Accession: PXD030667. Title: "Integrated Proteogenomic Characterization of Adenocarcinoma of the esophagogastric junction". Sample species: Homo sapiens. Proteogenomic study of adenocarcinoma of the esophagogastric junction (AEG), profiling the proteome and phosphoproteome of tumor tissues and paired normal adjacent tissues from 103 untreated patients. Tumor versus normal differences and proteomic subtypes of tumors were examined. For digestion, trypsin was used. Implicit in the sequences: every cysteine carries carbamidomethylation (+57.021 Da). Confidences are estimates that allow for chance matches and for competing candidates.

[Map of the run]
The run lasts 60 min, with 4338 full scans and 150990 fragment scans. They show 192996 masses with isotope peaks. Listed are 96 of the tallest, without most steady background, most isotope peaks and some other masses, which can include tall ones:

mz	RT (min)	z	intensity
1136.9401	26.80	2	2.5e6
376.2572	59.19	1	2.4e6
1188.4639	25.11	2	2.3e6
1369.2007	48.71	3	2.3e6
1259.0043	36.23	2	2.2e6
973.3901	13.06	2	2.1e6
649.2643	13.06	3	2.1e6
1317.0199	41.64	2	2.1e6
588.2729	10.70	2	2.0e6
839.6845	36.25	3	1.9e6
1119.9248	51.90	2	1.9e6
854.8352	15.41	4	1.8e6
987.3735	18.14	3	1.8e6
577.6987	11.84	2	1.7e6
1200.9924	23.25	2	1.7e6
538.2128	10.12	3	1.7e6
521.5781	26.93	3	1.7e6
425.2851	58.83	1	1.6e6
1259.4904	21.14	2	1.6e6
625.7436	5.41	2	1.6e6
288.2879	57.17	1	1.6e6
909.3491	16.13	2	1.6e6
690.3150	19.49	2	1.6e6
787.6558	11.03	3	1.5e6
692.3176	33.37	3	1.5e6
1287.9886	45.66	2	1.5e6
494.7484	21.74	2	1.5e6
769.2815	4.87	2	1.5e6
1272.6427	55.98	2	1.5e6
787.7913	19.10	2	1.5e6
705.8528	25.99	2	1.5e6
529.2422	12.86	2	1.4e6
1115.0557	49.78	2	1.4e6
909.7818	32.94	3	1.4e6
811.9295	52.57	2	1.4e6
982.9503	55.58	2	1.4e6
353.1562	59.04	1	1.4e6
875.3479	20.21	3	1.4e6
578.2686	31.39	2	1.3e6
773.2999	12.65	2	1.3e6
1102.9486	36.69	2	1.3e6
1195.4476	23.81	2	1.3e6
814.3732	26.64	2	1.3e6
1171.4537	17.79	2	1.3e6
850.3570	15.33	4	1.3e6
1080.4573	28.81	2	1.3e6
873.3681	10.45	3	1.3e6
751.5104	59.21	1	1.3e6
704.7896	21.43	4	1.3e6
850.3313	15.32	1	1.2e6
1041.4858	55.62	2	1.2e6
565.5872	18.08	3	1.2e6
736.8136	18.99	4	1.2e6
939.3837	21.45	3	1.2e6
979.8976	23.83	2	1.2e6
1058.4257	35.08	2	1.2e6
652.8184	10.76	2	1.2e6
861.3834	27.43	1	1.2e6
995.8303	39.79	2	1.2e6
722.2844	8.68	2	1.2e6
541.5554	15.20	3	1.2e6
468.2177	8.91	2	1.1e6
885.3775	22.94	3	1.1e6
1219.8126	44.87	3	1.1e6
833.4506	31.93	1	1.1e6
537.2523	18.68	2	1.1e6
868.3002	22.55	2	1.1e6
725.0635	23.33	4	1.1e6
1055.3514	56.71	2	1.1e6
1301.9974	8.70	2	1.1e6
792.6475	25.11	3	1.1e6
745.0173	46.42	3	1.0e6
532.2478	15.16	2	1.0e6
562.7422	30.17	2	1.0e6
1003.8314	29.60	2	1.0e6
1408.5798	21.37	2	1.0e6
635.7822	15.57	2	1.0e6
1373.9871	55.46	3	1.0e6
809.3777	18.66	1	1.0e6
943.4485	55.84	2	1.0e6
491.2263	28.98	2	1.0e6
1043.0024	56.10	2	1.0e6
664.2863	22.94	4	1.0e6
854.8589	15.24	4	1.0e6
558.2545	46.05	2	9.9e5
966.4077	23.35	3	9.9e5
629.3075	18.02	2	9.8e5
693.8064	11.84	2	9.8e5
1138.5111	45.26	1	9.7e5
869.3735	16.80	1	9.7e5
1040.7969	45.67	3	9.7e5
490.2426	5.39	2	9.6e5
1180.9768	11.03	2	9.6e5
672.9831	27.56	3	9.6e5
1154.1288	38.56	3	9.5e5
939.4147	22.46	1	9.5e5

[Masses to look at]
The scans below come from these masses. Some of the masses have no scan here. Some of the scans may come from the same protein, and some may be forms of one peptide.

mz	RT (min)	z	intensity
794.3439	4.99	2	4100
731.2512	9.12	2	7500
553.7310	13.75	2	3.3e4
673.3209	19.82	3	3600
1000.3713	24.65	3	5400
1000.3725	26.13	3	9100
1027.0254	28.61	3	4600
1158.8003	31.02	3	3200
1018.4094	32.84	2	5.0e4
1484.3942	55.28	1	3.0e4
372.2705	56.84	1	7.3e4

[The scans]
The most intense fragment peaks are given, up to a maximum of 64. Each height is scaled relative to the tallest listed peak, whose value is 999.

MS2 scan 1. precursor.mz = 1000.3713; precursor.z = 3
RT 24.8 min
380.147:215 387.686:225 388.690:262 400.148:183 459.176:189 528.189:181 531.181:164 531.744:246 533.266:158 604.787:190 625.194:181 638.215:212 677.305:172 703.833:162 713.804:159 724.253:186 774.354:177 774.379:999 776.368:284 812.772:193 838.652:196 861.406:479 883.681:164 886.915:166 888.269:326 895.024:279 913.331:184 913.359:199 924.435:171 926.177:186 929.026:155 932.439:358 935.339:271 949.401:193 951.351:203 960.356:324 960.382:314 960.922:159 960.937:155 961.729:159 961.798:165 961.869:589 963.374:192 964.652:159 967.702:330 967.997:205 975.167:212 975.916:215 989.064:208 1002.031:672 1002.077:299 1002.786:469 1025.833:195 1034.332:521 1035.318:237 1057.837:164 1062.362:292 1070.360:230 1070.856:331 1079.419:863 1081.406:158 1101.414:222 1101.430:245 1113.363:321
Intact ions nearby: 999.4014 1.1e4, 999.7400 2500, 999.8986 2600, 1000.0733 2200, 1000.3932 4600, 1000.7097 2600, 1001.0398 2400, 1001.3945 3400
Ion assignments: 774.379 -> y7 | 1034.332 -> b17^2+ | 861.406 -> y8 | 932.439 -> y9 | 967.702 -> parent-H3PO4^3+ | 888.269 -> b15^2+ | 1113.363 -> b19^2+ | 387.686 -> y7^2+ | 638.215 -> b11-H3PO4^2+ | 531.181 -> b4 | 713.804 -> y13^2+ | 533.266 -> y4
Rank 1: HDYDDS(+79.97)SEEQSAEDSYEASPGSETQR
Reliability: 35%
Runners-up: HDYDDSS(+79.97)EEQSAEDSYEASPGSETQR, 30%; HDYDDSSEEQS(+79.97)AEDSYEASPGSETQR, 10%; HDYDDSSEEQSAEDS(+79.97)YEASPGSETQR, 5%; anything else, 20%
Same sequence; the site is what is uncertain.
Protein: RNA-binding protein 10 (RBM10, P98175), if the peptide is right

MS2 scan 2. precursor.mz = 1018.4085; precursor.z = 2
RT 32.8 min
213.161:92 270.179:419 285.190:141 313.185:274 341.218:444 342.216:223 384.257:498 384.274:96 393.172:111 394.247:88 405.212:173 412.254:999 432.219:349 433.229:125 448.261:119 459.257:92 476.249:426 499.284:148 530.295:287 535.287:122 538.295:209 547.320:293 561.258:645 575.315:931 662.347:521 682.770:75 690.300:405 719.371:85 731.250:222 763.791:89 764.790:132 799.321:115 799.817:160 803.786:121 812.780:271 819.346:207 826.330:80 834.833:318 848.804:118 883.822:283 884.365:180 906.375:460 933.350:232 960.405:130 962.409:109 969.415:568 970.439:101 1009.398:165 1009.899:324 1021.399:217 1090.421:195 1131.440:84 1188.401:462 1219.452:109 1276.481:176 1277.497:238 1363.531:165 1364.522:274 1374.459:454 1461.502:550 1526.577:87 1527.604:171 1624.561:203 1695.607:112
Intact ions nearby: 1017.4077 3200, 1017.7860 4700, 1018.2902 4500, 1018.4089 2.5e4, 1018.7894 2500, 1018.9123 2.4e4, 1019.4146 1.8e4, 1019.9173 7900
Ion assignments: 412.254 -> b5 | 575.315 -> b6 | 561.258 -> y4 | 969.415 -> parent-H3PO4^2+ | 1461.502 -> y12 | 662.347 -> b7 | 384.257 -> a5 | 1188.401 -> y9 | 906.375 -> y7 | 1374.459 -> y11 | 341.218 -> b4 | 270.179 -> b3 | 690.300 -> y5 | 432.219 -> y3 | 1009.899 -> parent-NH3^2+ | 834.833 -> y15-H3PO4^2+ | 547.320 -> a6 | 883.822 -> y15^2+ | 1364.522 -> y12-H3PO4 13C | 812.780 -> y13^2+ | 933.350 -> y16^2+ | 731.250 -> y12^2+ | 1021.399 -> y8 | 819.346 -> y6 | 1624.561 -> y13 | 1090.421 -> y9-H3PO4 | 884.365 -> y16-H3PO4^2+ | 1276.481 -> y11-H3PO4 | 405.212 -> internal VAAY | 1009.398 -> parent-H2O^2+ | 1363.531 -> y12-H3PO4 | 799.817 -> y14-H3PO4^2+ 13C | 803.786 -> y13-H2O^2+ | 799.321 -> y14-H3PO4^2+ | 1695.607 -> y14 | 393.172 -> internal AAYS | 1219.452 -> y10-H3PO4 | 763.791 -> y13-H3PO4^2+ | 394.247 -> b5-H2O | 1526.577 -> y13-H3PO4 | 719.371 -> b8
Rank 1: GLVAAYSGES(+79.97)DSEEEQER
Reliability: 99%
Runners-up: none
Protein: RNA-binding protein 10 (RBM10, P98175)

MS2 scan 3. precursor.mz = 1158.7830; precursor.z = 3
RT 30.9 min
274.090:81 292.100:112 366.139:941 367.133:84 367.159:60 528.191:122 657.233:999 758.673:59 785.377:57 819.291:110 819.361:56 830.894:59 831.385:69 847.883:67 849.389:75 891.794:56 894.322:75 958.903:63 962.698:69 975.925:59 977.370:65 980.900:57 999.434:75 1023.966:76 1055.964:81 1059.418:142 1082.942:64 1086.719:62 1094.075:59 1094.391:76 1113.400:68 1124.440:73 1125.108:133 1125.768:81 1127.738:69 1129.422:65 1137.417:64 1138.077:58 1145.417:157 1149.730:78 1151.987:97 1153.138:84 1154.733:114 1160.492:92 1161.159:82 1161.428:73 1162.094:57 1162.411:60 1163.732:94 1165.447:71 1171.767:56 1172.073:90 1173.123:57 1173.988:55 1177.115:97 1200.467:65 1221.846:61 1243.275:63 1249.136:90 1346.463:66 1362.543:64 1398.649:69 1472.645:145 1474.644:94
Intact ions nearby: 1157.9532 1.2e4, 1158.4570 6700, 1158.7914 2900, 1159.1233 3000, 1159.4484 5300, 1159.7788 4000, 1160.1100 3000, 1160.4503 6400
Ion assignments: no ion series assigned
Rank 1: none found

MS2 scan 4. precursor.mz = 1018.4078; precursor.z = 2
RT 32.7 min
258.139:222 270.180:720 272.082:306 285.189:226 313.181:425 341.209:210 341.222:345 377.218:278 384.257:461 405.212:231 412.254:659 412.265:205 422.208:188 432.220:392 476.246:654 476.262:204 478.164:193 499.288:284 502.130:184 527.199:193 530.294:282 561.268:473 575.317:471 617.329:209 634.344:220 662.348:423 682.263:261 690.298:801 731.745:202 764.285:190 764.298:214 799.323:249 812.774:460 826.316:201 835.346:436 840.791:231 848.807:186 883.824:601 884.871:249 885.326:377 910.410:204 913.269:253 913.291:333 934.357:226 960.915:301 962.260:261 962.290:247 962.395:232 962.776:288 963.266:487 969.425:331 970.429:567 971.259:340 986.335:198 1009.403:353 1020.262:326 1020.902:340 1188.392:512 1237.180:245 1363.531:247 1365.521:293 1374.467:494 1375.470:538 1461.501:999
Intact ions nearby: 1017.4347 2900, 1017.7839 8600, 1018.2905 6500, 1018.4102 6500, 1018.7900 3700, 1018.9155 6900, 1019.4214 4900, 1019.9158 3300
Same precursor as scan 2 and at about the same time. A modification may sit on another residue here, which would move the fragments between the two sites. Shared peaks include scan 2's y3, y4, y5, y9, y11, y12, y13^2+ and y15^2+.
Ion assignments: 1461.501 -> y12 | 690.298 -> y5 | 270.180 -> b3 | 412.254 -> b5 | 883.824 -> y15^2+ | 1375.470 -> y11 13C | 1188.392 -> y9 | 1374.467 -> y11 | 561.268 -> y4 | 575.317 -> b6 | 384.257 -> a5 | 812.774 -> y13^2+ | 662.348 -> b7 | 432.220 -> y3 | 1009.403 -> parent-H2O^2+ | 341.222 -> b4 | 969.425 -> parent-H3PO4^2+ | 682.263 -> y12-H3PO4^2+ | 799.323 -> y14-H3PO4^2+ | 1363.531 -> y12-H3PO4 | 405.212 -> internal VAAY | 986.335 -> y7
Rank 1: GLVAAYSGESDS(+79.97)EEEQER
Reliability: 90%
Runners-up: GLVAAYSGES(+79.97)DSEEEQER, 10%
Same sequence; the site is what is uncertain.
Protein: RNA-binding protein 10 (RBM10, P98175)

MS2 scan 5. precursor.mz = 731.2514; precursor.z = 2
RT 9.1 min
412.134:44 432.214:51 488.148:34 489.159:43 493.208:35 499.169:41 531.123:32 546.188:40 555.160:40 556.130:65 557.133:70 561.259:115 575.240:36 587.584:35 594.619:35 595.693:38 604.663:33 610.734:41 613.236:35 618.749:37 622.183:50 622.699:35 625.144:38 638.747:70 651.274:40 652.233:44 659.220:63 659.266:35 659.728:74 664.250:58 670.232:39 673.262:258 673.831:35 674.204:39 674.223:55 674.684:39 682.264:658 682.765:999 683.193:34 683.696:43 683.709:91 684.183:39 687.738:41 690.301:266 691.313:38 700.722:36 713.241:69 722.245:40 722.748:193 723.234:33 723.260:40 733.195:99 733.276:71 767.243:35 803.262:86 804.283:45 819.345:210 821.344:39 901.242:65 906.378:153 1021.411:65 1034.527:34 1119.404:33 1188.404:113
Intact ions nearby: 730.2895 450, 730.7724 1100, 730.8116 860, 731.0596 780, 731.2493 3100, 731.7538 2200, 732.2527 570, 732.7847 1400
Against scan 4, the neutral mass is about 574.31 Da lighter. The peaks in common include scan 4's y3, y4, y5 and y9.
Ion assignments: 682.765 -> parent-H3PO4^2+ 13C | 682.264 -> parent-H3PO4^2+ | 690.301 -> y5 | 819.345 -> y6 | 722.748 -> parent-NH3^2+ | 906.378 -> y7 | 561.259 -> y4 | 1188.404 -> y9 | 803.262 -> b8-H3PO4 | 638.747 -> y11-H3PO4^2+ | 901.242 -> b8 | 556.130 -> b5 | 1021.411 -> y8 | 659.220 -> y10^2+ | 674.223 -> b7-H3PO4 | 432.214 -> y3 | 687.738 -> y11^2+ | 722.245 -> parent-H2O^2+ | 625.144 -> b6-H2O
Rank 1: SGES(+79.97)DSEEEQER
Reliability: 99%
Runners-up: none
Protein: RNA-binding protein 10 (RBM10, P98175)

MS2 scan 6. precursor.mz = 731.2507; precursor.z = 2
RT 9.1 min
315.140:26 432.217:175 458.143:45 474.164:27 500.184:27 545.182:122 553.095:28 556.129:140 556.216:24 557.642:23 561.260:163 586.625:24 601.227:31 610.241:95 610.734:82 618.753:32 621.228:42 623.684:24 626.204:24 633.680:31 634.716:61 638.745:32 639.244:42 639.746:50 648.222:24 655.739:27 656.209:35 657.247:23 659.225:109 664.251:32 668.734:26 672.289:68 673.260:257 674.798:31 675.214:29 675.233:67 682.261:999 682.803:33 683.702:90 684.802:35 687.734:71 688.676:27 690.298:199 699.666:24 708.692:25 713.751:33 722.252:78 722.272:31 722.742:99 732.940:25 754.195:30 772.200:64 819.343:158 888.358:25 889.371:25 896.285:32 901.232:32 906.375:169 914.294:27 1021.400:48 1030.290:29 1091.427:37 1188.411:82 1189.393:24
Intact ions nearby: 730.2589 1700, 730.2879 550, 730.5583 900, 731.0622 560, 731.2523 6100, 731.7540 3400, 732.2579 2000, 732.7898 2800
Same precursor as scan 5 and at about the same time. Shared peaks include that scan's y4, y5, y6, y7, y8, y9, y10^2+ and y11^2+.
Ion assignments: 682.261 -> parent-H3PO4^2+ | 690.298 -> y5 | 432.217 -> y3 | 906.375 -> y7 | 561.260 -> y4 | 819.343 -> y6 | 556.129 -> b5 | 545.182 -> b6-H3PO4 | 659.225 -> y10^2+ | 722.742 -> parent-NH3^2+ | 610.241 -> y10-H3PO4^2+ | 1188.411 -> y9 | 722.252 -> parent-H2O^2+ | 687.734 -> y11^2+ | 672.289 -> y5-H2O | 772.200 -> b7 | 639.746 -> y11-H3PO4^2+ 13C2 | 1021.400 -> y8 | 458.143 -> b5-H3PO4 | 639.244 -> y11-H3PO4^2+ 13C | 901.232 -> b8 | 638.745 -> y11-H3PO4^2+ | 754.195 -> b7-H2O | 1030.290 -> b9 | 888.358 -> y7-H2O | 1189.393 -> b11-H3PO4
Rank 1: SGES(+79.97)DSEEEQER
Reliability: 99%
Runners-up: none
Protein: RNA-binding protein 10 (RBM10, P98175)

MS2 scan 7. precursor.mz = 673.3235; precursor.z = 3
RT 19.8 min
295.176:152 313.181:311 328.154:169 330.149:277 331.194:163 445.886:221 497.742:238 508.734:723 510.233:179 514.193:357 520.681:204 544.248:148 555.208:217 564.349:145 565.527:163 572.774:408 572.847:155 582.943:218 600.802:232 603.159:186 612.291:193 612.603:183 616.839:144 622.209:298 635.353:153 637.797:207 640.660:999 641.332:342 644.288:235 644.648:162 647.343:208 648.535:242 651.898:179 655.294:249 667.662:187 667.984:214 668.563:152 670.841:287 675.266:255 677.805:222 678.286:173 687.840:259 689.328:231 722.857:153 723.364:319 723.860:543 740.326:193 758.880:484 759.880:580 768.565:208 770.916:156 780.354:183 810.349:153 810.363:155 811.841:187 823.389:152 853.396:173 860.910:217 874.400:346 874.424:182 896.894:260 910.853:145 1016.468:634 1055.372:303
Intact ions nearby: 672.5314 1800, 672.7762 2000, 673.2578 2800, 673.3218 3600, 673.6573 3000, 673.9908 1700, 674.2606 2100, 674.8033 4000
Ion assignments: 640.660 -> parent-H3PO4^3+ | 508.734 -> y9^2+ | 1016.468 -> y9 | 572.774 -> y10^2+ | 874.400 -> b8 | 313.181 -> y3-H2O | 670.841 -> y12^2+ | 600.802 -> b11^2+ | 689.328 -> y6 | 667.662 -> parent-NH3^3+ | 678.286 -> b6 | 331.194 -> y3 | 295.176 -> b3-H3PO4
Rank 1: S(+79.97)PKSPTPVKPTEPCTPSK
Reliability: 40%
Runners-up: SPKS(+79.97)PTPVKPTEPCTPSK, 35%; SPKSPT(+79.97)PVKPTEPCTPSK, 15%
Same sequence; the site is what is uncertain.
Protein: BCL-6 corepressor-like protein 1 (BCORL1, Q5H9F3)

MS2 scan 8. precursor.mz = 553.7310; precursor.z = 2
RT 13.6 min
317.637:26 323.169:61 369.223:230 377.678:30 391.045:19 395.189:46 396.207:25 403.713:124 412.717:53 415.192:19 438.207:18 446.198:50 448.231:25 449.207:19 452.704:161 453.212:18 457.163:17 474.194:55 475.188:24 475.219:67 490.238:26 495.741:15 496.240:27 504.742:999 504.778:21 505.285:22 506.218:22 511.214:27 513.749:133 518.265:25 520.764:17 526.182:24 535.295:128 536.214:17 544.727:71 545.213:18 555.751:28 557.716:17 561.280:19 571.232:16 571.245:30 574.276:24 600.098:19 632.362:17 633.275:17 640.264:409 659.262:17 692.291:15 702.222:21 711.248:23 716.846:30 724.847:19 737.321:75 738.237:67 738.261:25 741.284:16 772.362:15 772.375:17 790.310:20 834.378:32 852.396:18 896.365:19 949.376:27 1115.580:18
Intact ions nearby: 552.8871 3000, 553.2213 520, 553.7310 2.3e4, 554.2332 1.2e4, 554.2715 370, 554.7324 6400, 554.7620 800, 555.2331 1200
Ion assignments: 504.742 -> parent-H3PO4^2+ | 640.264 -> b6-H3PO4 | 369.223 -> y3 | 452.704 -> y7^2+ | 535.295 -> y5-H3PO4 | 403.713 -> y7-H3PO4^2+ | 737.321 -> b7-H3PO4 | 544.727 -> parent-H2O^2+ | 738.237 -> b6 | 474.194 -> b4 | 446.198 -> a4 | 395.189 -> y6^2+ | 834.378 -> b8-H3PO4 | 571.245 -> b5 | 545.213 -> parent-NH3^2+ | 457.163 -> b4-NH3 | 633.275 -> y5 | 536.214 -> y4
Rank 1: SDDRPS(+79.97)PPR
Reliability: 99%
Runners-up: none
Protein: RNA-binding protein 10 (RBM10, P98175)

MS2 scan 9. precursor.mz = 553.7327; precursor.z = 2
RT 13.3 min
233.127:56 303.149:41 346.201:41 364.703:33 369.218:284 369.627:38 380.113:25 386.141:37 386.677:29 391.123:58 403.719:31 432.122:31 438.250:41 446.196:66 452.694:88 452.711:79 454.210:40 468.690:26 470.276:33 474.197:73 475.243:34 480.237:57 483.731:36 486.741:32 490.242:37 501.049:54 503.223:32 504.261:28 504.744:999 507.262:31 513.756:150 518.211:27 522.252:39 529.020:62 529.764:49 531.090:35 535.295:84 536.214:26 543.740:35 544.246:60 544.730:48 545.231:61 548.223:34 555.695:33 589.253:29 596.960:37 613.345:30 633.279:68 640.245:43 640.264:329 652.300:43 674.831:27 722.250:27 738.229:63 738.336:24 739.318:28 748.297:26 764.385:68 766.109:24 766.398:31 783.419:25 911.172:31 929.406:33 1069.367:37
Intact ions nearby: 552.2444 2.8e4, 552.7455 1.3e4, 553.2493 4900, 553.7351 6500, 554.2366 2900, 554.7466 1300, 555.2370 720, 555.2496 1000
The same precursor as scan 8 and at about the same time. The peaks in common include that scan's b4, y3, y4, y5 and y7^2+.
Ion assignments: 504.744 -> parent-H3PO4^2+ | 640.264 -> b6-H3PO4 | 369.218 -> y3 | 535.295 -> y5-H3PO4 | 452.711 -> y7^2+ | 474.197 -> b4 | 633.279 -> y5 | 545.231 -> parent-NH3^2+ | 544.730 -> parent-H2O^2+ | 438.250 -> y4-H3PO4 | 346.201 -> y6-H3PO4^2+ | 369.627 -> b6^2+ | 403.719 -> y7-H3PO4^2+ | 386.677 -> y6-NH3^2+ | 518.211 -> y4-H2O | 536.214 -> y4
Rank 1: SDDRPS(+79.97)PPR
Reliability: 99%
Runners-up: none
Protein: RNA-binding protein 10 (RBM10, P98175)

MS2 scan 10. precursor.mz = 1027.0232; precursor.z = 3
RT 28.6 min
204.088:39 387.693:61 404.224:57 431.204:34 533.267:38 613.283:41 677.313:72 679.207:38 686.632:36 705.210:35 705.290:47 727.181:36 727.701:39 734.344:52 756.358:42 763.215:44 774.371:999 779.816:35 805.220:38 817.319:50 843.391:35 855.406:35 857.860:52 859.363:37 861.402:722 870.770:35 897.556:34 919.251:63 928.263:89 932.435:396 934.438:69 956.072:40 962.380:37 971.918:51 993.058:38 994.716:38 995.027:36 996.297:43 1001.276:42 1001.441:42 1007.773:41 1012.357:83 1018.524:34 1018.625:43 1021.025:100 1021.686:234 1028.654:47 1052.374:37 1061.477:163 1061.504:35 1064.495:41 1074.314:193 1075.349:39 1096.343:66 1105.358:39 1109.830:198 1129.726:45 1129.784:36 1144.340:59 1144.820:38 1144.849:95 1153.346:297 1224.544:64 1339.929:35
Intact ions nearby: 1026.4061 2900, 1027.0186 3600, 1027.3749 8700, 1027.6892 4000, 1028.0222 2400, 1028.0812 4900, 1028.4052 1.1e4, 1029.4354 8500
Ion assignments: 774.371 -> y7 | 861.402 -> y8 | 932.435 -> y9 | 1153.346 -> b19^2+ | 1109.830 -> b18^2+ | 1074.314 -> b17^2+ | 1061.477 -> y10 | 1021.025 -> parent-H2O^3+ | 1144.849 -> b19-H2O^2+ 13C | 928.263 -> b15^2+ | 677.313 -> y6 | 1224.544 -> y11 | 919.251 -> b15-H2O^2+ | 387.693 -> y7^2+ | 1144.340 -> b19-H2O^2+ | 404.224 -> y3 | 705.290 -> y13-NH3^2+ | 756.358 -> y7-H2O | 1001.276 -> b16-NH3^2+ | 533.267 -> y4 | 843.391 -> y8-H2O | 431.204 -> y8^2+
Rank 1: HDYDDS(+79.97)SEEQS(+79.97)AEDSYEASPGSETQR
Reliability: 20%
Runners-up: HDYDDSS(+79.97)EEQS(+79.97)AEDSYEASPGSETQR, 20%; HDYDDSSEEQS(+79.97)AEDS(+79.97)YEASPGSETQR, 10%; HDY(+79.97)DDSSEEQS(+79.97)AEDSYEASPGSETQR, 10%; anything else, 40%
Same sequence; the site is what is uncertain.
Protein: RNA-binding protein 10 (RBM10, P98175), if the peptide is right

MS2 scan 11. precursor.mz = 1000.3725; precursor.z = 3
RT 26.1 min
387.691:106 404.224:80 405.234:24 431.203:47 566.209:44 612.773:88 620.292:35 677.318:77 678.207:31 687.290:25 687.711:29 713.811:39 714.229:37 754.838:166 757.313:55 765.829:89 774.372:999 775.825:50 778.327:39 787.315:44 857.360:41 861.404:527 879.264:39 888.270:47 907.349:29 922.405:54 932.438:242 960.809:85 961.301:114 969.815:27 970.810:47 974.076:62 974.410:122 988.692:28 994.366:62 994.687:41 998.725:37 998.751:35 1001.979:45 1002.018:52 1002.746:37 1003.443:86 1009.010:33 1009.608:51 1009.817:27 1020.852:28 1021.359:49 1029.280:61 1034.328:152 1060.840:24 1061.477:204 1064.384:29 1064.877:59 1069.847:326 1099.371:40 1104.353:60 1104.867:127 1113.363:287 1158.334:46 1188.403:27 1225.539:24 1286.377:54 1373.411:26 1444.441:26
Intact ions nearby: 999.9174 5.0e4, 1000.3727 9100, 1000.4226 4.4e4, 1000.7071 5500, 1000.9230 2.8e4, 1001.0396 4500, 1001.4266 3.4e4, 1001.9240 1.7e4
Ion assignments: 774.372 -> y7 | 861.404 -> y8 | 1069.847 -> b18^2+ | 1113.363 -> b19^2+ | 932.438 -> y9 | 1061.477 -> y10 | 1034.328 -> b17^2+ | 1104.867 -> b19-NH3^2+ | 961.301 -> b16-NH3^2+ | 387.691 -> y7^2+ | 612.773 -> y11^2+ | 960.809 -> b16-H2O^2+ | 404.224 -> y3 | 677.318 -> y6 | 994.366 -> parent-H2O^3+ | 1029.280 -> b8 | 1104.353 -> b19-H2O^2+ | 1064.877 -> b19-H3PO4^2+ 13C | 1286.377 -> b10 | 1021.359 -> b18-H3PO4^2+ 13C | 431.203 -> y8^2+ | 888.270 -> b15^2+ | 1158.334 -> b9 | 857.360 -> y16^2+ | 994.687 -> parent-NH3^3+ | 778.327 -> y14^2+ | 713.811 -> y13^2+ | 879.264 -> b15-H2O^2+ | 620.292 -> y5 | 678.207 -> b11-H2O^2+ | 1064.384 -> b19-H3PO4^2+ | 1020.852 -> b18-H3PO4^2+ | 1188.403 -> b10-H3PO4 | 969.815 -> b16^2+ | 1444.441 -> b12 | 1373.411 -> b11 | 1060.840 -> b18-H2O^2+
Rank 1: HDYDDS(+79.97)SEEQSAEDSYEASPGSETQR
Reliability: 40%
Runners-up: HDY(+79.97)DDSSEEQSAEDSYEASPGSETQR, 35%; HDYDDSS(+79.97)EEQSAEDSYEASPGSETQR, 25%
Same sequence; the site is what is uncertain.
Protein: RNA-binding protein 10 (RBM10, P98175)

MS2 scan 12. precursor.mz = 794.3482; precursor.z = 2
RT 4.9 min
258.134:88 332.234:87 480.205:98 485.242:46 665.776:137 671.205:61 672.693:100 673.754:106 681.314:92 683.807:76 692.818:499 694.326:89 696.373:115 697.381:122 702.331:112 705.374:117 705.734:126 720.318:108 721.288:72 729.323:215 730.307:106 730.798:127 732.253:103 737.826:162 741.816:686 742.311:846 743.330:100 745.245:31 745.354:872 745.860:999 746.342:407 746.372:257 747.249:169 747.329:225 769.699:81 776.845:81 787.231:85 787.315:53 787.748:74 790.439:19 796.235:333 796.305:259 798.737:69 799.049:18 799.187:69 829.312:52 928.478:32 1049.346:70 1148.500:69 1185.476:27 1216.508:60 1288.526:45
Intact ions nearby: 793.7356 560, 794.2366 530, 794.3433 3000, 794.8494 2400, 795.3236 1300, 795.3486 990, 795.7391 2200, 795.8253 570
Ion assignments: no ion series assigned
Rank 1: unknown

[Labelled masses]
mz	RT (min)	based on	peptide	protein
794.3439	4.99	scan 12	no label	-
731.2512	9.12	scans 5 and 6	SGES(+79.97)DSEEEQER	RBM10
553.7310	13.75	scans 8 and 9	SDDRPS(+79.97)PPR	RBM10
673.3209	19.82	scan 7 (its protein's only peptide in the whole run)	S(+79.97)PKSPTPVKPTEPCTPSK (site uncertain)	BCORL1 (rests on one peptide)
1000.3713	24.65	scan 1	HDYDDS(+79.97)SEEQSAEDSYEASPGSETQR (only a guess)	RBM10, if the peptide is right
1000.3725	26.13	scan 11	HDYDDS(+79.97)SEEQSAEDSYEASPGSETQR (site uncertain)	RBM10
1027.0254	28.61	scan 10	HDYDDS(+79.97)SEEQS(+79.97)AEDSYEASPGSETQR (only a guess)	RBM10, if the peptide is right
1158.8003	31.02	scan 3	no label	-
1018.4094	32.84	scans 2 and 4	GLVAAYSGES(+79.97)DSEEEQER	RBM10
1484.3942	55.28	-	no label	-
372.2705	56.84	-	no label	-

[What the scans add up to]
- Scans 2, 4, 5, 6, 8, 9 and 11: 4 peptides of RNA-binding protein 10 (RBM10, P98175). These scans cover residues 55-80 and 718-744 of its 930 residues. Scans 1 and 10 may belong here too.